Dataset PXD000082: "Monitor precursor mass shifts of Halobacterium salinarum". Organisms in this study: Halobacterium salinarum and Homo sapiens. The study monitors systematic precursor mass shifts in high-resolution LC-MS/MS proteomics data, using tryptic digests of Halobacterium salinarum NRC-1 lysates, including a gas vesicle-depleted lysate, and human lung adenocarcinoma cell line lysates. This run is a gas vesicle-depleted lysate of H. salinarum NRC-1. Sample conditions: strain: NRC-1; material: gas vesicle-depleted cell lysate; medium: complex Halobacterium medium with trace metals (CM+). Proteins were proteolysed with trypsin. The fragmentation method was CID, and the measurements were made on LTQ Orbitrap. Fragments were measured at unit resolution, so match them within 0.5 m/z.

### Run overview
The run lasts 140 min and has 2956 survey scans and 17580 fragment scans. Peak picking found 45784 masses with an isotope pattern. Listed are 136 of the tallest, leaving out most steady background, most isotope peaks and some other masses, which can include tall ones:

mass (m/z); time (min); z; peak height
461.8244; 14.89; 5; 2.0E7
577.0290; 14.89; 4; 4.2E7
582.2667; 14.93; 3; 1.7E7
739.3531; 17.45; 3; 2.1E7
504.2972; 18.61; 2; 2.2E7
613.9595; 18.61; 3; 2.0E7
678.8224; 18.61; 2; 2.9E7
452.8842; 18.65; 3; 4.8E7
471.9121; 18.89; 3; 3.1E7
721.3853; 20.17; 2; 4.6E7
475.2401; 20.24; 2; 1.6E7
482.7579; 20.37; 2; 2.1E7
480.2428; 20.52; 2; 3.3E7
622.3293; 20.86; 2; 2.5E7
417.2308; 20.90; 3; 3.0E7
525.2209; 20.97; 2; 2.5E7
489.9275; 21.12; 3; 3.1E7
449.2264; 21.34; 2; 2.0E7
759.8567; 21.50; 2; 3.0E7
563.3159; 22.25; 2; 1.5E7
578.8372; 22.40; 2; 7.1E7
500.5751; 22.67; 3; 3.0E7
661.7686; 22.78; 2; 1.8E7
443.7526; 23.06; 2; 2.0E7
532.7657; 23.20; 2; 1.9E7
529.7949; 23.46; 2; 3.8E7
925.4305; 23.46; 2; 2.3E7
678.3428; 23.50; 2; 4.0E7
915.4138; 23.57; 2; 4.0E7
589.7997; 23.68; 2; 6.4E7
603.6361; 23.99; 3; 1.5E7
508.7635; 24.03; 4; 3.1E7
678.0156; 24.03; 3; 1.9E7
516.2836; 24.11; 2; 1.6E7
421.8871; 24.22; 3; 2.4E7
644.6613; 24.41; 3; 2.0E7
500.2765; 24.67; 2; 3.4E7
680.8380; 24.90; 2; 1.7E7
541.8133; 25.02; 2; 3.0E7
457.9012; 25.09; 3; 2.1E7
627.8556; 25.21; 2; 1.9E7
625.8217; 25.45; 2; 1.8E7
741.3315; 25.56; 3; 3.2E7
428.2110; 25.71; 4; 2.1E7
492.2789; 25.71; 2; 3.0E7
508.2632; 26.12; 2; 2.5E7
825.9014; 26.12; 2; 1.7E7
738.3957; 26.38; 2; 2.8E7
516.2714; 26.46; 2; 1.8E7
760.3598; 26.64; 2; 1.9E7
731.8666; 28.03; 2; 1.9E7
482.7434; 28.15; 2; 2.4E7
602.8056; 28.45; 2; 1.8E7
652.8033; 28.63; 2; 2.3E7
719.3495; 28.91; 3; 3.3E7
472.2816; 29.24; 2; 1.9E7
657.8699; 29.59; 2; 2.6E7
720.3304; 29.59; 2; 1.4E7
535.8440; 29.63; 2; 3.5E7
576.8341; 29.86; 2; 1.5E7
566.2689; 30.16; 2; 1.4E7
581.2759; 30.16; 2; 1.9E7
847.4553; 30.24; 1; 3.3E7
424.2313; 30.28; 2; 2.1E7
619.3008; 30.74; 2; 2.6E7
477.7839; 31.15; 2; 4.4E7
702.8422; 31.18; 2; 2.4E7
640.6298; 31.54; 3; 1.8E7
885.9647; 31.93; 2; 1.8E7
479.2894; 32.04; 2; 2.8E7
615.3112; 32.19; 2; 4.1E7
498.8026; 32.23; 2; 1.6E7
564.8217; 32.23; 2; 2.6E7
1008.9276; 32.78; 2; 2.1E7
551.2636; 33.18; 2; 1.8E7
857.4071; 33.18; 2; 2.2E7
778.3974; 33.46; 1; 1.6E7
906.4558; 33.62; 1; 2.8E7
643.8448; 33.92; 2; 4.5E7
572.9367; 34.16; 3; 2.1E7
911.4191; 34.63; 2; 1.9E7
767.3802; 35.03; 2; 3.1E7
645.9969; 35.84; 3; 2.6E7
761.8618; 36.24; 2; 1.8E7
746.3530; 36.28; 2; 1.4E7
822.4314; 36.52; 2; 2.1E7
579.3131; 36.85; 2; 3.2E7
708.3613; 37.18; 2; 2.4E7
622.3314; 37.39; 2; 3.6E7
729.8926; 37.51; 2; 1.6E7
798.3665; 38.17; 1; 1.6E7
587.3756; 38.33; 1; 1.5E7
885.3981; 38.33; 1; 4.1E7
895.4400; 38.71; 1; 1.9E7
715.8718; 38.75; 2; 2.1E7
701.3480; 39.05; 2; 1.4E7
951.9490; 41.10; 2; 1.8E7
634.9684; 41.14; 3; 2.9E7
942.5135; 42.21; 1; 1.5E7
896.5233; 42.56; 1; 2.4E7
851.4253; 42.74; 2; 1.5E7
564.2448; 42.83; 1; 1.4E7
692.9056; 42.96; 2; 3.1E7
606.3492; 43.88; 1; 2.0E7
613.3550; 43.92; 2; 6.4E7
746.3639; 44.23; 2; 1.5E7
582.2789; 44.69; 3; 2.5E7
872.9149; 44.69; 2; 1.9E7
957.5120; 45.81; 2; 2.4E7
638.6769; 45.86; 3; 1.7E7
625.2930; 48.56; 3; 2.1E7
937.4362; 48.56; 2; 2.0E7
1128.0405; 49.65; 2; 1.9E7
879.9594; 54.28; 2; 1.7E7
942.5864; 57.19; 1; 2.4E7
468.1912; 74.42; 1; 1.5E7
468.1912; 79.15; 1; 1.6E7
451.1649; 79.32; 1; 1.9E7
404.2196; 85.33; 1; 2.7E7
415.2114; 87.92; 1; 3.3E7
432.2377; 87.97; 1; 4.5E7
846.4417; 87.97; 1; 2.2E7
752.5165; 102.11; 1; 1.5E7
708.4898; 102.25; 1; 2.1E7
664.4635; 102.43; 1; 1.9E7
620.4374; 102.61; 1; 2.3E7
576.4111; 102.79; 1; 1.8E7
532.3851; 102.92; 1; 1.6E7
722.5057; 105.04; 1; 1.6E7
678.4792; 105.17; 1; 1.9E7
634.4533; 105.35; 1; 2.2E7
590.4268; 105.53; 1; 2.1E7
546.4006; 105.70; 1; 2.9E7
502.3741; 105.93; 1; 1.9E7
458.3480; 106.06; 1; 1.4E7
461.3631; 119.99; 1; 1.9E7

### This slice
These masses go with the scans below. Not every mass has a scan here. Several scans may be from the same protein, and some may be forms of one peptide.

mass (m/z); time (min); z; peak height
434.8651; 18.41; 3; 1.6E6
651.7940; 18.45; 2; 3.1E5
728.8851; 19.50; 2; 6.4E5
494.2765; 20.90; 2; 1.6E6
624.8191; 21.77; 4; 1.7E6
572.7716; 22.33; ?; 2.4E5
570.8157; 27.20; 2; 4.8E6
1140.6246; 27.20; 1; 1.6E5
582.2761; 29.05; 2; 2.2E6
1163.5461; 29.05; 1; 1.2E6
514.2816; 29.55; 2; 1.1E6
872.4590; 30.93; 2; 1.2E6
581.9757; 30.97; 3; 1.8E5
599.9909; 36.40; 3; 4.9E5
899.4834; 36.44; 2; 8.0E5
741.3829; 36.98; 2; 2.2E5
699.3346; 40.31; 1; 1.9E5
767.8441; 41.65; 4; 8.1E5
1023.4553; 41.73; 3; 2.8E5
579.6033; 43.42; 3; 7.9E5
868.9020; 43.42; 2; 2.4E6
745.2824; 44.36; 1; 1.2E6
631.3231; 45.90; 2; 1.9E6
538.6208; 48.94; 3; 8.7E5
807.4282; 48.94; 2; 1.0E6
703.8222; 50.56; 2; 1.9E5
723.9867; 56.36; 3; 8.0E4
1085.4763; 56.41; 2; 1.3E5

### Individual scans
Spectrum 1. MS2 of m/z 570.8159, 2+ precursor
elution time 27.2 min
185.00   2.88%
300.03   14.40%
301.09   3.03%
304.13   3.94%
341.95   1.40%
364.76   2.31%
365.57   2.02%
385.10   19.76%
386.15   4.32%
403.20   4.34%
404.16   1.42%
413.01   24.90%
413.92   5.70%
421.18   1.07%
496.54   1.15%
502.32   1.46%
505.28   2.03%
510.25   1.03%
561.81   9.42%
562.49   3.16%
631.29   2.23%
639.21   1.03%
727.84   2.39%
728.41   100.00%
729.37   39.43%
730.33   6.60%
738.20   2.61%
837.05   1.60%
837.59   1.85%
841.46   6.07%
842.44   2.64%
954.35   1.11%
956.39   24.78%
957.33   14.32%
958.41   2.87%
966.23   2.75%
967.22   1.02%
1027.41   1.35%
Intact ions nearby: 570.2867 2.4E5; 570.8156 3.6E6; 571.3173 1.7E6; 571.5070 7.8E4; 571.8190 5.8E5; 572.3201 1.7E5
Peak assignments: y6 (728.41), y6 iso1 (729.37), b4 (413.01), y8 (956.39), a4 or y3-H2O (385.10), b3 (300.03), y8 iso1 (957.33), parent-H2O²⁺ (561.81), y7 (841.46), b4 iso1 (413.92), y3 (403.20), y2 (304.13), b2 (185.00), b9 (966.23), y7 iso1 (842.44), b7 (738.20), y6²⁺ (364.76), y5 (631.29), y9-H2O²⁺ (505.28), y3 iso1 (404.16), b6 (639.21), b5 (510.25), b9 iso1 (967.22)
Match: LADLPEVVER 0.99
Protein: Putative heme-binding protein VNG_2021C (VNG_2021C, Q9HNN4)

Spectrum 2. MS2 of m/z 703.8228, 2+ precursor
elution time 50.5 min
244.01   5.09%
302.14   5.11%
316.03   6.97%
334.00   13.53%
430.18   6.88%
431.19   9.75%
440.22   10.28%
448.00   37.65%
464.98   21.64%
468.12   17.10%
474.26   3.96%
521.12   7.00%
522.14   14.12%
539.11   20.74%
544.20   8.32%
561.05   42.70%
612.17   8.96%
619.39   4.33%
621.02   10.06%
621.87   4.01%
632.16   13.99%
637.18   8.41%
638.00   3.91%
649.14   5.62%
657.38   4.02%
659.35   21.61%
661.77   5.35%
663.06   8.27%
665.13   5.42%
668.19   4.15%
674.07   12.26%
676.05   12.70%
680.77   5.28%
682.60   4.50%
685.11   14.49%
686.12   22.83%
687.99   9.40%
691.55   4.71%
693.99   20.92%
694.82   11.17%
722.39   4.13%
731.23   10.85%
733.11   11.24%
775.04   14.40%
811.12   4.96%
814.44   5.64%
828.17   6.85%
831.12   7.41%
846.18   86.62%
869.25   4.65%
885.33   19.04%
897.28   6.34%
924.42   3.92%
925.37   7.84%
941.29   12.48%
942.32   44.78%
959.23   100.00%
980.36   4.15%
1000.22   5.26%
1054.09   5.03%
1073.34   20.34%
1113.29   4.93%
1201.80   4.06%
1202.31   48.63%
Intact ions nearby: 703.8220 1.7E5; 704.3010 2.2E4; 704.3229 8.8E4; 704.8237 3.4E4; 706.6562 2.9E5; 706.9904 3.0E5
Peak assignments: b9 (959.23), b8 (846.18), b11 (1202.31), y9 (942.32), y4 (561.05), y3 (448.00), b3 (464.98), b10 (1073.34), y8 (885.33), b4 (522.14), y2 (334.00), b6 (676.05), b9-H2O (941.29), y5 (674.07), b7 (733.11), y6 (731.23), y9-NH3 (925.37), y2-H2O (316.03), b8-H2O (828.17), y9-H2O (924.42)
Match: WDYGPGGILNEW 0.98
Protein: NADH dehydrogenase-like complex subunit CD (ndhG5, Q9HRL9)

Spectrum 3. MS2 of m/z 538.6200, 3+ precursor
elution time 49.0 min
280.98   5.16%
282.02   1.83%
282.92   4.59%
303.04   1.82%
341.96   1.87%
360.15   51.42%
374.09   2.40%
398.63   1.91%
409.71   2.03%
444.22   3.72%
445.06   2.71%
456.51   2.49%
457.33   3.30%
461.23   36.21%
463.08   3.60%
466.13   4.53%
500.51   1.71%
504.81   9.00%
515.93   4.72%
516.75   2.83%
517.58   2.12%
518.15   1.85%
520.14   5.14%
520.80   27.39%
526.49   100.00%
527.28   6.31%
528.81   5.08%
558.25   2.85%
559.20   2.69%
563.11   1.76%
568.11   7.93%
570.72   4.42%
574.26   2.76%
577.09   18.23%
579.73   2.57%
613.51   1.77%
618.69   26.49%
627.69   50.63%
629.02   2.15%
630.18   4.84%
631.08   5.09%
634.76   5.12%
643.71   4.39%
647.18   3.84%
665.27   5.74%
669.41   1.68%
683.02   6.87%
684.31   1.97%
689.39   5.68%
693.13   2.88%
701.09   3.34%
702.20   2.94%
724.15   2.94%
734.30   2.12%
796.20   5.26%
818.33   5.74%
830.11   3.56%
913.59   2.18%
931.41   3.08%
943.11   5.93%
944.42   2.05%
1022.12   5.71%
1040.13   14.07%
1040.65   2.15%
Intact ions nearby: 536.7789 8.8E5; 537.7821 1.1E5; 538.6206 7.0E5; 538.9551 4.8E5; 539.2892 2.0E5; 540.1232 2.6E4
Peak assignments: y3 (360.15), b11²⁺ (627.69), y4 (461.23), b9²⁺ (520.80), b11-H2O²⁺ (618.69), b10²⁺ (577.09), b6-H2O (665.27), y7 (818.33), y6 (689.39), y8 (931.41), y5 (574.26), y10²⁺ (579.73), y7²⁺ (409.71)
Match: EVVQNILEDLTGQR 0.99
Protein: NADH dehydrogenase-like complex subunit CD (ndhG5, Q9HRL9)

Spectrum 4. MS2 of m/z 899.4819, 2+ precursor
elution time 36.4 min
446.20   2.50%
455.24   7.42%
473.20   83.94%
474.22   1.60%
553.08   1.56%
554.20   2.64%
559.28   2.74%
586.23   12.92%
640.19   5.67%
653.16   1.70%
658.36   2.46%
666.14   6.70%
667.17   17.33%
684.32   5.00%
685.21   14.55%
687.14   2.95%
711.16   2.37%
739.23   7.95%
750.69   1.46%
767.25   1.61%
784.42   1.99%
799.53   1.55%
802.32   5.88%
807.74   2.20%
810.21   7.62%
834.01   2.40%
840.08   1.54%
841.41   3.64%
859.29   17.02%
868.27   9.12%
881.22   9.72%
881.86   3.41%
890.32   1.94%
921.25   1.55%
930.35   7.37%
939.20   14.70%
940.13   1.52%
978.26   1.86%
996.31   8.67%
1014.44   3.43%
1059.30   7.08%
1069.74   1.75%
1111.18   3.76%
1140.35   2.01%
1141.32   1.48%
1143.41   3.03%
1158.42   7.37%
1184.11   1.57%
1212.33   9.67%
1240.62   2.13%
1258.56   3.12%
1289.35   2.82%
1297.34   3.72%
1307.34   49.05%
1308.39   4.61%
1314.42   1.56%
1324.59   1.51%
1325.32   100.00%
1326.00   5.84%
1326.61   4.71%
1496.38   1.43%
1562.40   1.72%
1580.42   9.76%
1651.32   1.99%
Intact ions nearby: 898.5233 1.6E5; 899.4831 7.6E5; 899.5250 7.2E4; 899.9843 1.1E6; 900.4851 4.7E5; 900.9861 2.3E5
Peak assignments: b14 (1325.32), y5 (473.20), b14-H2O (1307.34), y9 (859.29), b10 (939.20), y6 (586.23), b17 (1580.42), b13 (1212.33), b9 (868.27), b11 (996.31), b8 (739.23), y12 (1158.42), y10 (930.35), y11 (1059.30), y8 (802.32), b7 (640.19), b14-H2O iso1 (1308.39), y7 (687.14), a8 (711.16), y12-H2O (1140.35), y5 iso1 (474.22), b10 iso1 (940.13)
Match: DLLAAGVVEAGDTLPGTAK 0.99
Protein: Glutamyl-tRNA(Gln) amidotransferase subunit D (gatD, Q9HP20)

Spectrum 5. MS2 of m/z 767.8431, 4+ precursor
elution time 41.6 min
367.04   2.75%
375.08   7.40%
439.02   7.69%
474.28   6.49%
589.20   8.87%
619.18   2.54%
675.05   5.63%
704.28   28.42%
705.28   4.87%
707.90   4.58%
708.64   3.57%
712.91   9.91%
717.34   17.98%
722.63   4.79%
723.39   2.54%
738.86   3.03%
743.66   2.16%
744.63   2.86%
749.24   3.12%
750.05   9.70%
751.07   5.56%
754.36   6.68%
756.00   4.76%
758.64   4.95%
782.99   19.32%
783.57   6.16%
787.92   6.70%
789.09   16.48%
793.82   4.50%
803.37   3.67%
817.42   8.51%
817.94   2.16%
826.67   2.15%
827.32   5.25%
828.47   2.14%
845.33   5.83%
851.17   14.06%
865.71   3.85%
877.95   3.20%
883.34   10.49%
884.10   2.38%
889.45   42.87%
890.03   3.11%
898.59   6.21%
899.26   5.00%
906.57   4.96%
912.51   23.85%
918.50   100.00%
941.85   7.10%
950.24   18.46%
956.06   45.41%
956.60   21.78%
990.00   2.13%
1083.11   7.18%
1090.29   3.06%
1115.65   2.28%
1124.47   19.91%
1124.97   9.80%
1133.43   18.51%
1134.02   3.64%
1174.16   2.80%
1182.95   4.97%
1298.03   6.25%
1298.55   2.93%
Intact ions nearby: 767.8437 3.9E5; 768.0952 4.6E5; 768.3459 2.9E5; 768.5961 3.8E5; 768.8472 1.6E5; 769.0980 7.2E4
Peak assignments: y25³⁺ (918.50), y26³⁺ (956.06), y24³⁺ (889.45), y6 (704.28), y25-H2O³⁺ (912.51), b21-H2O²⁺ (1124.47), b21²⁺ (1133.43), y26-H2O³⁺ (950.24), b22³⁺ (789.09), y23³⁺ (851.17), y5 (589.20), y22³⁺ (817.42), y3 (375.08), b20²⁺ (1083.11), y4 (474.28), b24²⁺ (1298.03), b22²⁺ (1182.95), y6 iso1 (705.28), y7 (803.37), y10 (1090.29), b12 (1298.55), b6 (619.18), b18²⁺ (990.00)
Match: SDLSDTAQEVHDDLSEHVDATVDDVEAR 0.98
Protein: Replication factor A (VNG_2160C, Q9HNC3)

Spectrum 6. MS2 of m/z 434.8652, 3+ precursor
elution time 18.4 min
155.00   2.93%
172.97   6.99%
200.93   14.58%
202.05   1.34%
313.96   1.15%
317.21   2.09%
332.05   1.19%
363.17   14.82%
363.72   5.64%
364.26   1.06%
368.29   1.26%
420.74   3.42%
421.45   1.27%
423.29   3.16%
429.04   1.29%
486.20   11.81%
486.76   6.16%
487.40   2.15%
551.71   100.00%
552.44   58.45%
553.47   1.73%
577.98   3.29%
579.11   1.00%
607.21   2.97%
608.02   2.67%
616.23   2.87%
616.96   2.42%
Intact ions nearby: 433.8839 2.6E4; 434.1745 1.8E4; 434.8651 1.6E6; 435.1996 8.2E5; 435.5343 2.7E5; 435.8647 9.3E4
Peak assignments: y10²⁺ (551.71), y7²⁺ (363.17), b2 (200.93), y9²⁺ (486.20), a2 (172.97), y8²⁺ (420.74), b5 (577.98), y11-H2O²⁺ (607.21), y11²⁺ (616.23), y3 (317.21), b5 iso1 (579.11)
Match: AEMMDVHGDLGK 0.99
Protein: Putative heme-binding protein VNG_2021C (VNG_2021C, Q9HNN4)

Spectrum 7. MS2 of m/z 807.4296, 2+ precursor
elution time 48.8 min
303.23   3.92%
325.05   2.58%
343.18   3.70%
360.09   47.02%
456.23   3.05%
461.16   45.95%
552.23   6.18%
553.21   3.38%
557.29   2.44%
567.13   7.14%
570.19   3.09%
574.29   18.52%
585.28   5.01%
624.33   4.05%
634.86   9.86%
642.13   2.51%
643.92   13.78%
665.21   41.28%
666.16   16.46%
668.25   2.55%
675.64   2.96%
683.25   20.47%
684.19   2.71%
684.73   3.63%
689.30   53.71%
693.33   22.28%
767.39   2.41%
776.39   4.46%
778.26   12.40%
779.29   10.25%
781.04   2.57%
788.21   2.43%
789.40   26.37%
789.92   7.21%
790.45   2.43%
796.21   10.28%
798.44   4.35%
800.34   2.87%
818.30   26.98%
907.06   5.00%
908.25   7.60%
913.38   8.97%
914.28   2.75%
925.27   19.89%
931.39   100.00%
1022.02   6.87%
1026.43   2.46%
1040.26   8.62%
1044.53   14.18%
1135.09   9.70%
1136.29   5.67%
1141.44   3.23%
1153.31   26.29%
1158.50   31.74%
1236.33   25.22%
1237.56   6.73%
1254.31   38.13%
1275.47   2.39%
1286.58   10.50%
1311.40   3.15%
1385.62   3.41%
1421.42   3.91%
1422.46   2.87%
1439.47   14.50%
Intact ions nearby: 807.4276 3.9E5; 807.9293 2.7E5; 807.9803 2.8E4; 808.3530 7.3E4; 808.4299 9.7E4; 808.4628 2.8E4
The same neutral mass as scan 3, in a different charge state and at about the same time. The peaks in common include scan 3's y3, y4, y5, y6, y7 and y8.
Peak assignments: y8 (931.39), y6 (689.30), y3 (360.09), y4 (461.16), b6-H2O (665.21), y10 (1158.50), y7 (818.30), y12²⁺ (693.33), b6 (683.25), b8 (925.27), y5 (574.29), y9 (1044.53), y11²⁺ (643.92), b7-H2O (778.26), y11 (1286.58), b7 (796.21), y11-H2O²⁺ (634.86), y8-H2O (913.38), b5-H2O (552.23), parent-H2O²⁺ (798.44), y12 (1385.62), y10-NH3 (1141.44), b5 (570.19), b4 (456.23), y7-H2O (800.34), b6 iso1 (684.19), y9-H2O (1026.43), y5-NH3 (557.29)
Match: EVVQNILEDLTGQR 0.99
Protein: NADH dehydrogenase-like complex subunit CD (ndhG5, Q9HRL9)

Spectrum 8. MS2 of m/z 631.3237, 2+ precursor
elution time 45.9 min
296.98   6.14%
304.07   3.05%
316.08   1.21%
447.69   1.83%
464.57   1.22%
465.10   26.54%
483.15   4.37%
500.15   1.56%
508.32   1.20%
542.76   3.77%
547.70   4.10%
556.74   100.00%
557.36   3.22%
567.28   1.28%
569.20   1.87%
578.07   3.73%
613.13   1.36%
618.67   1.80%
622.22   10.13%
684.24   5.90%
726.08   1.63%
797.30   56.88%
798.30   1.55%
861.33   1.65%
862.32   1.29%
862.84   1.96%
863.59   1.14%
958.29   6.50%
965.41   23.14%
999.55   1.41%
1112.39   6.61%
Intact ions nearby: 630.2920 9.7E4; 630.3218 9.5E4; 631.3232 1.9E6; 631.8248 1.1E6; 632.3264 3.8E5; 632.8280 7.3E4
Peak assignments: b10²⁺ (556.74), b7 (797.30), y4 (465.10), b9 (965.41), parent-H2O²⁺ (622.22), b10 (1112.39), y9 (958.29), y2 (296.98), b6 (684.24), b9²⁺ (483.15), b10-H2O²⁺ (547.70), y5 (578.07), b2 (304.07), b5 (569.20), b7 iso1 (798.30)
Match: RFPPADLPAFM 0.99
Protein: Putative heme-binding protein VNG_2021C (VNG_2021C, Q9HNN4)

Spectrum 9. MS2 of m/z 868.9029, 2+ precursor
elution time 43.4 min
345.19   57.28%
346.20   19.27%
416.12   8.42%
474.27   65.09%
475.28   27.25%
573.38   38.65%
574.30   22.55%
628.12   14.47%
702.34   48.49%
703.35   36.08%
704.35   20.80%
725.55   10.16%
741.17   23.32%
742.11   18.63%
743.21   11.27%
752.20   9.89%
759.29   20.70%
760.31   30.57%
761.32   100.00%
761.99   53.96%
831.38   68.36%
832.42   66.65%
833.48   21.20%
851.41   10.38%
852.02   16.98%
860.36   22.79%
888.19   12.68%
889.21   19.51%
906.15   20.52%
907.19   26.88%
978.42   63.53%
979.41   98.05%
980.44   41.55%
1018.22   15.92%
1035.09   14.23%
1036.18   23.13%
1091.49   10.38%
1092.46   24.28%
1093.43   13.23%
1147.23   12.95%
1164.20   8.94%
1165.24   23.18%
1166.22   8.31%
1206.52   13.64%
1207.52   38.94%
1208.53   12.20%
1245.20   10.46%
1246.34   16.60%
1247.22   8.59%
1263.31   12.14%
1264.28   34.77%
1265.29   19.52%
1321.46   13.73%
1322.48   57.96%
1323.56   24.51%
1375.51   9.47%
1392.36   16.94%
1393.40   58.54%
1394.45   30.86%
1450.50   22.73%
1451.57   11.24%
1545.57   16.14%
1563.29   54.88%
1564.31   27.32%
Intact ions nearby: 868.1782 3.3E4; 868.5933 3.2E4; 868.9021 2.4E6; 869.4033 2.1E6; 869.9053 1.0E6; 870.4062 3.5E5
Peak assignments: y14²⁺ (761.32), y7 (831.38), y4 (474.27), y8 (978.42), y3 (345.19), y6 (702.34), y5 (573.38), y4 iso1 (475.28), b8 (759.29), b7-H2O (628.12), y11 (1321.46), y10 (1206.52), y9 (1091.49), y13²⁺ (725.55), b5 (416.12)
Match: SEAGADDLFEEVEGLR 0.99
Protein: Putative heme-binding protein VNG_2021C (VNG_2021C, Q9HNN4)

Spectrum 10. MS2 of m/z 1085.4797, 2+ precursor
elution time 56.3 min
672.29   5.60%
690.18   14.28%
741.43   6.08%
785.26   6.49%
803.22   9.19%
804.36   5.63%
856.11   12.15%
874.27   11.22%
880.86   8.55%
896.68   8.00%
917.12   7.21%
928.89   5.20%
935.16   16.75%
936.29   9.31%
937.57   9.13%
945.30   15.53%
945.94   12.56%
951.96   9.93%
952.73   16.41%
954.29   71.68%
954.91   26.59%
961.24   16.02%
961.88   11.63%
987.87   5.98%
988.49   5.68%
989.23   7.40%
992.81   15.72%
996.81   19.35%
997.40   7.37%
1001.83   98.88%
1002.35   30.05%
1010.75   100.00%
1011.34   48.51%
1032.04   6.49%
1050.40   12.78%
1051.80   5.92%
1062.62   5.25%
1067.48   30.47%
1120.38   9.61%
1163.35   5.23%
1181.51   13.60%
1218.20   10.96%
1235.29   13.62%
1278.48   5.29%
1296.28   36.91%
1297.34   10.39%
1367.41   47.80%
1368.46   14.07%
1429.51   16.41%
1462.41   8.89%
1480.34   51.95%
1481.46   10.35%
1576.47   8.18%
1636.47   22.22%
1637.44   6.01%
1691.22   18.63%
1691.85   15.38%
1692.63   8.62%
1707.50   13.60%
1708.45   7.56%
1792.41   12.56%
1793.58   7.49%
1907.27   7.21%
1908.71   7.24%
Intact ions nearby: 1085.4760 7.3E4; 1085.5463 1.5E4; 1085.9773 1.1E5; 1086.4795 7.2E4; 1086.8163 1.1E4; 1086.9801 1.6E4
Peak assignments: b19²⁺ (1010.75), y18²⁺ or b18²⁺ (954.29), y13 (1480.34), y12 (1367.41), y11 (1296.28), y15 (1636.47), y8 (935.16), b14 (1429.51), y18-H2O²⁺ or b18-H2O²⁺ (945.30), b7 (690.18), y12 iso1 (1368.46), b12 (1235.29), y10 (1181.51), y16 (1707.50), y9 (1050.40), b17 (1792.41), b9-H2O (856.11), b9 (874.27), y11 iso1 (1297.34), y13 iso1 (1481.46), b11 (1120.38), y8 iso1 (936.29), b8 (803.22), y13-H2O (1462.41), b15 (1576.47), b17²⁺ (896.68), y16 iso1 (1708.45), b17 iso1 (1793.58), b10 (989.23), y8-H2O (917.12), b8-H2O (785.26), y15 iso1 (1637.44), b8 iso1 (804.36), b7-H2O (672.29), y11-H2O (1278.48), y10-H2O (1163.35)
Match: FDTVAGVLADMDGHFDTDLM 0.99
Protein: Putative heme-binding protein VNG_2021C (VNG_2021C, Q9HNN4)

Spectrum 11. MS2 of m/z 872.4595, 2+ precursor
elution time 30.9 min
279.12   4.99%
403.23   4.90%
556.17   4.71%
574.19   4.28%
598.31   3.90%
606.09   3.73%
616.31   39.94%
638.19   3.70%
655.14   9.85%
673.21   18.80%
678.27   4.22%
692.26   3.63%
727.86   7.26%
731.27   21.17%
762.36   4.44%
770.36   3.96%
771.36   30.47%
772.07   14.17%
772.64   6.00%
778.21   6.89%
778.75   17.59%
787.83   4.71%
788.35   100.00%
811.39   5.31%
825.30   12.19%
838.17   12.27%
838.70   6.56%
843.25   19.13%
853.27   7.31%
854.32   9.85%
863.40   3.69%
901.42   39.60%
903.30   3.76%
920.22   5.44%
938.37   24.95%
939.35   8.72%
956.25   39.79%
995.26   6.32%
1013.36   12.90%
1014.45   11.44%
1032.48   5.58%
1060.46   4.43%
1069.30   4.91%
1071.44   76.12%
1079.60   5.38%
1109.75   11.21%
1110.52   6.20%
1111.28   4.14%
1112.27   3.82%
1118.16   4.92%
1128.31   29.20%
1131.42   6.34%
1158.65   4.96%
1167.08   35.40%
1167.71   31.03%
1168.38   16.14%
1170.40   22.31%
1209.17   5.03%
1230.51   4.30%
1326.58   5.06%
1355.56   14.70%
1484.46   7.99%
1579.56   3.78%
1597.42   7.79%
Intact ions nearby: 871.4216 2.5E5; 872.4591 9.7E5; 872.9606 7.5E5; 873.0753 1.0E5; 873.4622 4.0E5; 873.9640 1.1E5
Peak assignments: y8 (788.35), y11 (1071.44), y6 (616.31), b10 (956.25), y9 (901.42), y16²⁺ (771.36), b12 (1128.31), b10-H2O (938.37), y12 (1170.40), y7 (731.27), b9 (843.25), b7 (673.21), y14 (1355.56), b11 (1013.36), b9-H2O (825.30), y10 (1014.45), b7-H2O (655.14), b16 (1484.46), y15²⁺ (727.86), b14 (1326.58), b6-H2O (556.17), b6 (574.19), y14²⁺ (678.27), y8-H2O (770.36), y6-H2O (598.31), b17-H2O (1579.56), parent-H2O²⁺ (863.40)
Match: SDSVGQVGLLGDPTGTIK 0.99
Protein: Replication factor A (VNG_2160C, Q9HNC3)

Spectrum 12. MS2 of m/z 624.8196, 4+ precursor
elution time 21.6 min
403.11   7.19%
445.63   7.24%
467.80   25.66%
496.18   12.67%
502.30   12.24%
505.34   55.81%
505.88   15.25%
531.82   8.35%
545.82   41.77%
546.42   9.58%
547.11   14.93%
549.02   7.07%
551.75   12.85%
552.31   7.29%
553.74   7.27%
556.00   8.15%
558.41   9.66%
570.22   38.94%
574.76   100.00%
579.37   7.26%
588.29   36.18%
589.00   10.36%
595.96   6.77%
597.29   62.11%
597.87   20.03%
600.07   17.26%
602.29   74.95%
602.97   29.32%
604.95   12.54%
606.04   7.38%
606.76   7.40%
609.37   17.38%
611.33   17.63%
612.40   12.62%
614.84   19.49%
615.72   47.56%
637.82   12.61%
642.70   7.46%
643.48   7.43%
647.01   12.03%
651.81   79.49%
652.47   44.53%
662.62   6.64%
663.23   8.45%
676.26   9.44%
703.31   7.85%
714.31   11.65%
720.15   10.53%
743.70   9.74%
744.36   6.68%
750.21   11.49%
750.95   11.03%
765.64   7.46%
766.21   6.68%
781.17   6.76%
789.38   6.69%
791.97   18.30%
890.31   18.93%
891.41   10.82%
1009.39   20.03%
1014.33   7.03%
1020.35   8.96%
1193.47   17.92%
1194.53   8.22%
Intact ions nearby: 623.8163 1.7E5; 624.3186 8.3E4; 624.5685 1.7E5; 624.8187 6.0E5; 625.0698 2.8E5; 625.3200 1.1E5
Peak assignments: b13²⁺ (651.81), b12²⁺ (602.29), y11²⁺ (597.29), y9²⁺ (505.34), b11²⁺ (545.82), b9²⁺ (467.80), y9 (1009.39), y11 (1193.47), y12²⁺ (647.01), b22³⁺ (750.95), y21³⁺ (720.15), y11 iso1 (1194.53), y13²⁺ (703.31), b8²⁺ (403.11), y10²⁺ (549.02)
Match: VTHGDASHEGVLVPSPSDDHLVVK picked at isotope +1 0.99
Protein: Glutamyl-tRNA(Gln) amidotransferase subunit D (gatD, Q9HP20)

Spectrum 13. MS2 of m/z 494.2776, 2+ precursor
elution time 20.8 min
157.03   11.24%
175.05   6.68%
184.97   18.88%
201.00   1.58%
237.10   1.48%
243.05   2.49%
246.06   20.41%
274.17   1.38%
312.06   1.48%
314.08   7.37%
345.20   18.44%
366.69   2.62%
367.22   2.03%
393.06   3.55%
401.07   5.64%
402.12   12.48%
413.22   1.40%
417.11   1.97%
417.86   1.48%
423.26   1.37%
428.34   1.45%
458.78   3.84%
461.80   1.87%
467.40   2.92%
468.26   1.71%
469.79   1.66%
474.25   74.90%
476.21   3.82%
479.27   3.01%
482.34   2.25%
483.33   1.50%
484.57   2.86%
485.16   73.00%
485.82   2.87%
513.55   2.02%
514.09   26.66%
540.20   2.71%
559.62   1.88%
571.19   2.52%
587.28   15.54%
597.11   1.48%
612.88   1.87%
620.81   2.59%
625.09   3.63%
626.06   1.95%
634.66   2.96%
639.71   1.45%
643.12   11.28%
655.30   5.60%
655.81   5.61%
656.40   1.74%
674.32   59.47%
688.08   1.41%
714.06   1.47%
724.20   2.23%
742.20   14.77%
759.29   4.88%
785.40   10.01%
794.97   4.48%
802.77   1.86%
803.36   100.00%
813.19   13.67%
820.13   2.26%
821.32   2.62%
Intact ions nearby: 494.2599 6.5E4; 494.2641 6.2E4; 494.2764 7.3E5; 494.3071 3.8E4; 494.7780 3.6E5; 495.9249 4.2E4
Peak assignments: y7 (803.36), y4 (474.25), parent-H2O²⁺ (485.16), y6 (674.32), b5 (514.09), y2 (246.06), b2 (184.97), y3 (345.20), y5 (587.28), b7 (742.20), b8 (813.19), y7²⁺ (402.12), b6 (643.12), a2 or y1-H2O (157.03), y7-H2O or a8 (785.40), b3 (314.08), y1 (175.05), b4 (401.07), y8²⁺ (458.78), b6-H2O (625.09), b7-H2O (724.20), b6-H2O iso1 (626.06)
Match: ALESLEVAR 0.99
Protein: Large ribosomal subunit protein eL8 (rpl7ae, Q9HQH8)

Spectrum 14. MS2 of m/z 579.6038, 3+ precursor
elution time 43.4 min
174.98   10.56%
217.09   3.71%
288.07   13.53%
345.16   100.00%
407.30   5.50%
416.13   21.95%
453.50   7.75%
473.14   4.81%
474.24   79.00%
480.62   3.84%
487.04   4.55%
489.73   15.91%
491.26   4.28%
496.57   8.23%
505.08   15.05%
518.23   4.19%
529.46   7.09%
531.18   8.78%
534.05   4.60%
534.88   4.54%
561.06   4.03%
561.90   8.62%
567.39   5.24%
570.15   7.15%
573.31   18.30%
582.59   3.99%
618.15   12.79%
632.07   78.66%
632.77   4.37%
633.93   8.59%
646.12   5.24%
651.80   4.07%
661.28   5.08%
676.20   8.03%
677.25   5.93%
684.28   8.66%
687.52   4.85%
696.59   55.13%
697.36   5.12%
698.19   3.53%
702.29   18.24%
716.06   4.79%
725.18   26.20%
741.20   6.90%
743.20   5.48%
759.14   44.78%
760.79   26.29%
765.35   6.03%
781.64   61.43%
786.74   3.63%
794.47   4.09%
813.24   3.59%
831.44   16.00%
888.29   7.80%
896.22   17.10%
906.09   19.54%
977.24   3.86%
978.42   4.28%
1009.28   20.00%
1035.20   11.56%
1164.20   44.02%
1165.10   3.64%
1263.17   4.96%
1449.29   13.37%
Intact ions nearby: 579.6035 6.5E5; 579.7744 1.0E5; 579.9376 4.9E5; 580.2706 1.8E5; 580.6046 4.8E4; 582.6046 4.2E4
The same neutral mass as scan 9, at another charge and at about the same time. Shared peaks include scan 9's b5, b8, y3, y4, y5, y6, y7 and y8.
Peak assignments: y3 (345.16), y4 (474.24), b12²⁺ (632.07), b15²⁺ (781.64), b13²⁺ or y12²⁺ (696.59), b8 (759.14), b11 (1164.20), y14²⁺ (760.79), b14²⁺ or y13²⁺ (725.18), b5 (416.13), b9 (906.09), y5 (573.31), y6 (702.29), y7 (831.44), y8²⁺ (489.73), y2 or b3 (288.07), b14 or y13 (1449.29), a7 (618.15), b10 (1035.20), y1 (174.98), b6 (531.18), y6-H2O (684.28), b9-H2O (888.29), b8-H2O (741.20), b7 (646.12), y11²⁺ (661.28), y8 (978.42), b10²⁺ (518.23), b11²⁺ (582.59), y8-H2O²⁺ (480.62), b2 (217.09), b11 iso1 (1165.10), y7-H2O (813.24)
Match: SEAGADDLFEEVEGLR 0.99
Protein: Putative heme-binding protein VNG_2021C (VNG_2021C, Q9HNN4)

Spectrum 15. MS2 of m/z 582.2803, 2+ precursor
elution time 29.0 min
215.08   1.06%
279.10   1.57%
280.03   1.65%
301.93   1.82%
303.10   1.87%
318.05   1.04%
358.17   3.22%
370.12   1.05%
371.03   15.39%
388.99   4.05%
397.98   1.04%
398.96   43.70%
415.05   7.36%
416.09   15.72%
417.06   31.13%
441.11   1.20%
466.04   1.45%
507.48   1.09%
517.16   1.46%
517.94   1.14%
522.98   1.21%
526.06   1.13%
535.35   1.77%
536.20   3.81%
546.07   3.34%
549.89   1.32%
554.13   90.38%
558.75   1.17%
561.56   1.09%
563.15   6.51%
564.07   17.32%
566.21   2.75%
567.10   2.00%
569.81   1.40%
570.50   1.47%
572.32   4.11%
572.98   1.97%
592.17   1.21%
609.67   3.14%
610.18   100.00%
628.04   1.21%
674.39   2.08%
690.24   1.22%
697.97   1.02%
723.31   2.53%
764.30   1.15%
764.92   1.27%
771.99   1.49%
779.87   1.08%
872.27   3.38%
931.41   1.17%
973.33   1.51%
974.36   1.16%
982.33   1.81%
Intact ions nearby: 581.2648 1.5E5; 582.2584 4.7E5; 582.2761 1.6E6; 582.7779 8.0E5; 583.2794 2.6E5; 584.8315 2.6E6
Peak assignments: y5 (610.18), b5 (554.13), b5-H2O (536.20), y6 (723.31)
Match: LTPEIPDDTY 0.85
Protein: Putative heme-binding protein VNG_2021C (VNG_2021C, Q9HNN4)

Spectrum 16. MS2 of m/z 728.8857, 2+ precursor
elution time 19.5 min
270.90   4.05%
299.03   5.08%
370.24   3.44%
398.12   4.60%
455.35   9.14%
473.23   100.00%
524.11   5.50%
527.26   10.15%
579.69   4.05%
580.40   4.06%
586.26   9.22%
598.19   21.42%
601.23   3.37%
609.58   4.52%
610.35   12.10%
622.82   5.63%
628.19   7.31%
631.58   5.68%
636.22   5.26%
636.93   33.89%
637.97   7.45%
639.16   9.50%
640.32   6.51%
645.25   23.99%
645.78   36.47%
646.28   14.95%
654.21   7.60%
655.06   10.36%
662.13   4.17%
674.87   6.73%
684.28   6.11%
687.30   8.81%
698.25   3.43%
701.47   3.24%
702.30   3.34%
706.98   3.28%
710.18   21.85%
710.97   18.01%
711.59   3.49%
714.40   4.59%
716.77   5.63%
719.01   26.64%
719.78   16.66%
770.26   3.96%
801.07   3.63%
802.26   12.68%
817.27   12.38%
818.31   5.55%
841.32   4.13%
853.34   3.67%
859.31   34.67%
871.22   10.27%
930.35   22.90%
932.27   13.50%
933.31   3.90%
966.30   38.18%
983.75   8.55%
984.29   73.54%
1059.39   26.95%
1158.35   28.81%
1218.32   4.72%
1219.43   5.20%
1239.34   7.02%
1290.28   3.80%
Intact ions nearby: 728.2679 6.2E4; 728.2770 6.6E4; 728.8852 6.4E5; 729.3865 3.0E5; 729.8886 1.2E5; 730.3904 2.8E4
Against scan 4, this peptide measures about 341.19 Da lighter. Shared peaks include scan 4's y5, y6, y7, y8, y9, y10, y11 and y12. Shifted by that mass: scan 4's b7 to 299.03 (b4 here), b8 to 398.12 (b5 here), b9 to 527.26 (b6 here), b10 to 598.19 (b7 here), b11 to 655.06 (b8 here).
Peak assignments: y5 (473.23), b11 (984.29), b11-H2O (966.30), y9 (859.31), y12 (1158.35), y11 (1059.39), y10 (930.35), b7 (598.19), y8 (802.26), b8 (655.06), b10 (871.22), b6 (527.26), y6 (586.26), y7 (687.30), b4 (299.03), b5 (398.12), y9-H2O (841.32), a4 (270.90), y12²⁺ (579.69), b9 (770.26), b10-H2O (853.34), a5 (370.24)
Match: AAGVVEAGDTLPGTAK 0.99
Protein: Glutamyl-tRNA(Gln) amidotransferase subunit D (gatD, Q9HP20)

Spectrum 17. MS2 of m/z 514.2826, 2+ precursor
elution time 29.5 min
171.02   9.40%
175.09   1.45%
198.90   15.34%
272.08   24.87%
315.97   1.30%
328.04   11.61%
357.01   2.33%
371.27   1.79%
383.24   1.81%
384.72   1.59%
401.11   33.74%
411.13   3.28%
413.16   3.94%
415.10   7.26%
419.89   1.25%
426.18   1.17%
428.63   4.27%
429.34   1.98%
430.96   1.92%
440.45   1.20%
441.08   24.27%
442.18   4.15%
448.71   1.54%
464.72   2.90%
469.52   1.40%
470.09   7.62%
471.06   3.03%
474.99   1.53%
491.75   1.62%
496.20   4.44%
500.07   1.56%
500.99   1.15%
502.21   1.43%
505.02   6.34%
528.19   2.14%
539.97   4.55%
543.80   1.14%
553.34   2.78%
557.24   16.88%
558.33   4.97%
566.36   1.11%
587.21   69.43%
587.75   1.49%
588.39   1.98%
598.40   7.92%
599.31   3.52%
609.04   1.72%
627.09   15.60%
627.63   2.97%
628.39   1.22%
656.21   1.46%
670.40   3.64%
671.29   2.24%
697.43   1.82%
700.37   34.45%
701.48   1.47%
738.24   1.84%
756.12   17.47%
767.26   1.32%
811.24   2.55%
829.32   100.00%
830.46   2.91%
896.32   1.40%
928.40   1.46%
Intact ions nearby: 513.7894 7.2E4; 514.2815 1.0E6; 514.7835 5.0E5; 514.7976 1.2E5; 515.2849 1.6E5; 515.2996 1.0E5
Peak assignments: y6 (829.32), y4 (587.21), y5 (700.37), y3 (401.11), y2 (272.08), b4 (441.08), b6 (756.12), b5 (627.09), b2 (198.90), b3 (328.04), a2 (171.02), y6²⁺ (415.10), b4 iso1 (442.18), a4 (413.16), y6 iso1 (830.46), y7²⁺ (464.72), y6-H2O (811.24), y5 iso1 (701.48)
Match: VVELWEPR 0.99
Protein: Replication factor A (VNG_2160C, Q9HNC3)

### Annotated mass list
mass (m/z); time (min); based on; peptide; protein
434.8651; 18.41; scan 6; AEMMDVHGDLGK; VNG_2021C
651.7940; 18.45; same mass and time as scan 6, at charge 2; AEMMDVHGDLGK; VNG_2021C
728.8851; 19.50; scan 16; AAGVVEAGDTLPGTAK; gatD
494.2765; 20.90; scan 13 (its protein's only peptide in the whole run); ALESLEVAR; rpl7ae (rests on one peptide)
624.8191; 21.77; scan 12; VTHGDASHEGVLVPSPSDDHLVVK picked at isotope +1; gatD
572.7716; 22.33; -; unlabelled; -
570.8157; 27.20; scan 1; LADLPEVVER; VNG_2021C
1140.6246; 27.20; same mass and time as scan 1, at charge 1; LADLPEVVER; VNG_2021C
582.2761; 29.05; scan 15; LTPEIPDDTY; VNG_2021C
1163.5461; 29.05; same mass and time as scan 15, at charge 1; LTPEIPDDTY; VNG_2021C
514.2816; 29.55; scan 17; VVELWEPR; Replication factor A (Q9HNC3)
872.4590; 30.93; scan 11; SDSVGQVGLLGDPTGTIK; Replication factor A (Q9HNC3)
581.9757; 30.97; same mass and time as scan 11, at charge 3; SDSVGQVGLLGDPTGTIK; Replication factor A (Q9HNC3)
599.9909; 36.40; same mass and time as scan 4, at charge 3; DLLAAGVVEAGDTLPGTAK; gatD
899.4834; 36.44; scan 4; DLLAAGVVEAGDTLPGTAK; gatD
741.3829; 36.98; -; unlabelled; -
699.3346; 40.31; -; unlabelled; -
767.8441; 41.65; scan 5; SDLSDTAQEVHDDLSEHVDATVDDVEAR; Replication factor A (Q9HNC3)
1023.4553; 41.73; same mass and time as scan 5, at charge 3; SDLSDTAQEVHDDLSEHVDATVDDVEAR; Replication factor A (Q9HNC3)
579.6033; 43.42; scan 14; SEAGADDLFEEVEGLR; VNG_2021C
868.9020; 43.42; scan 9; SEAGADDLFEEVEGLR; VNG_2021C
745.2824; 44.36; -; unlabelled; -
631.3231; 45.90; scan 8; RFPPADLPAFM; VNG_2021C
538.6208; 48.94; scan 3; EVVQNILEDLTGQR; ndhG5
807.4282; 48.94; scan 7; EVVQNILEDLTGQR; ndhG5
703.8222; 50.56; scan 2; WDYGPGGILNEW; ndhG5
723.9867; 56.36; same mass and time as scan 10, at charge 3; FDTVAGVLADMDGHFDTDLM; VNG_2021C
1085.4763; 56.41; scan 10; FDTVAGVLADMDGHFDTDLM; VNG_2021C

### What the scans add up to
- Scans 1, 6, 8, 9, 10, 14 and 15: 6 peptides of Putative heme-binding protein VNG_2021C (VNG_2021C, Q9HNN4). These scans cover residues 137-146, 171-182, 242-252, 328-343, 385-394 and 422-441 of its 492 residues.
- Scans 2, 3 and 7: 2 peptides of NADH dehydrogenase-like complex subunit CD (ndhG5, Q9HRL9). These scans cover residues 251-262 and 323-336 of its 562 residues.
- Scans 4, 12 and 16: 3 peptides of Glutamyl-tRNA(Gln) amidotransferase subunit D (gatD, Q9HP20). These scans cover residues 11-34 and 375-393 of its 427 residues.
- Scans 5, 11 and 17: 3 peptides of Replication factor A (VNG_2160C, Q9HNC3). These scans cover residues 165-192 and 253-278 of its 473 residues.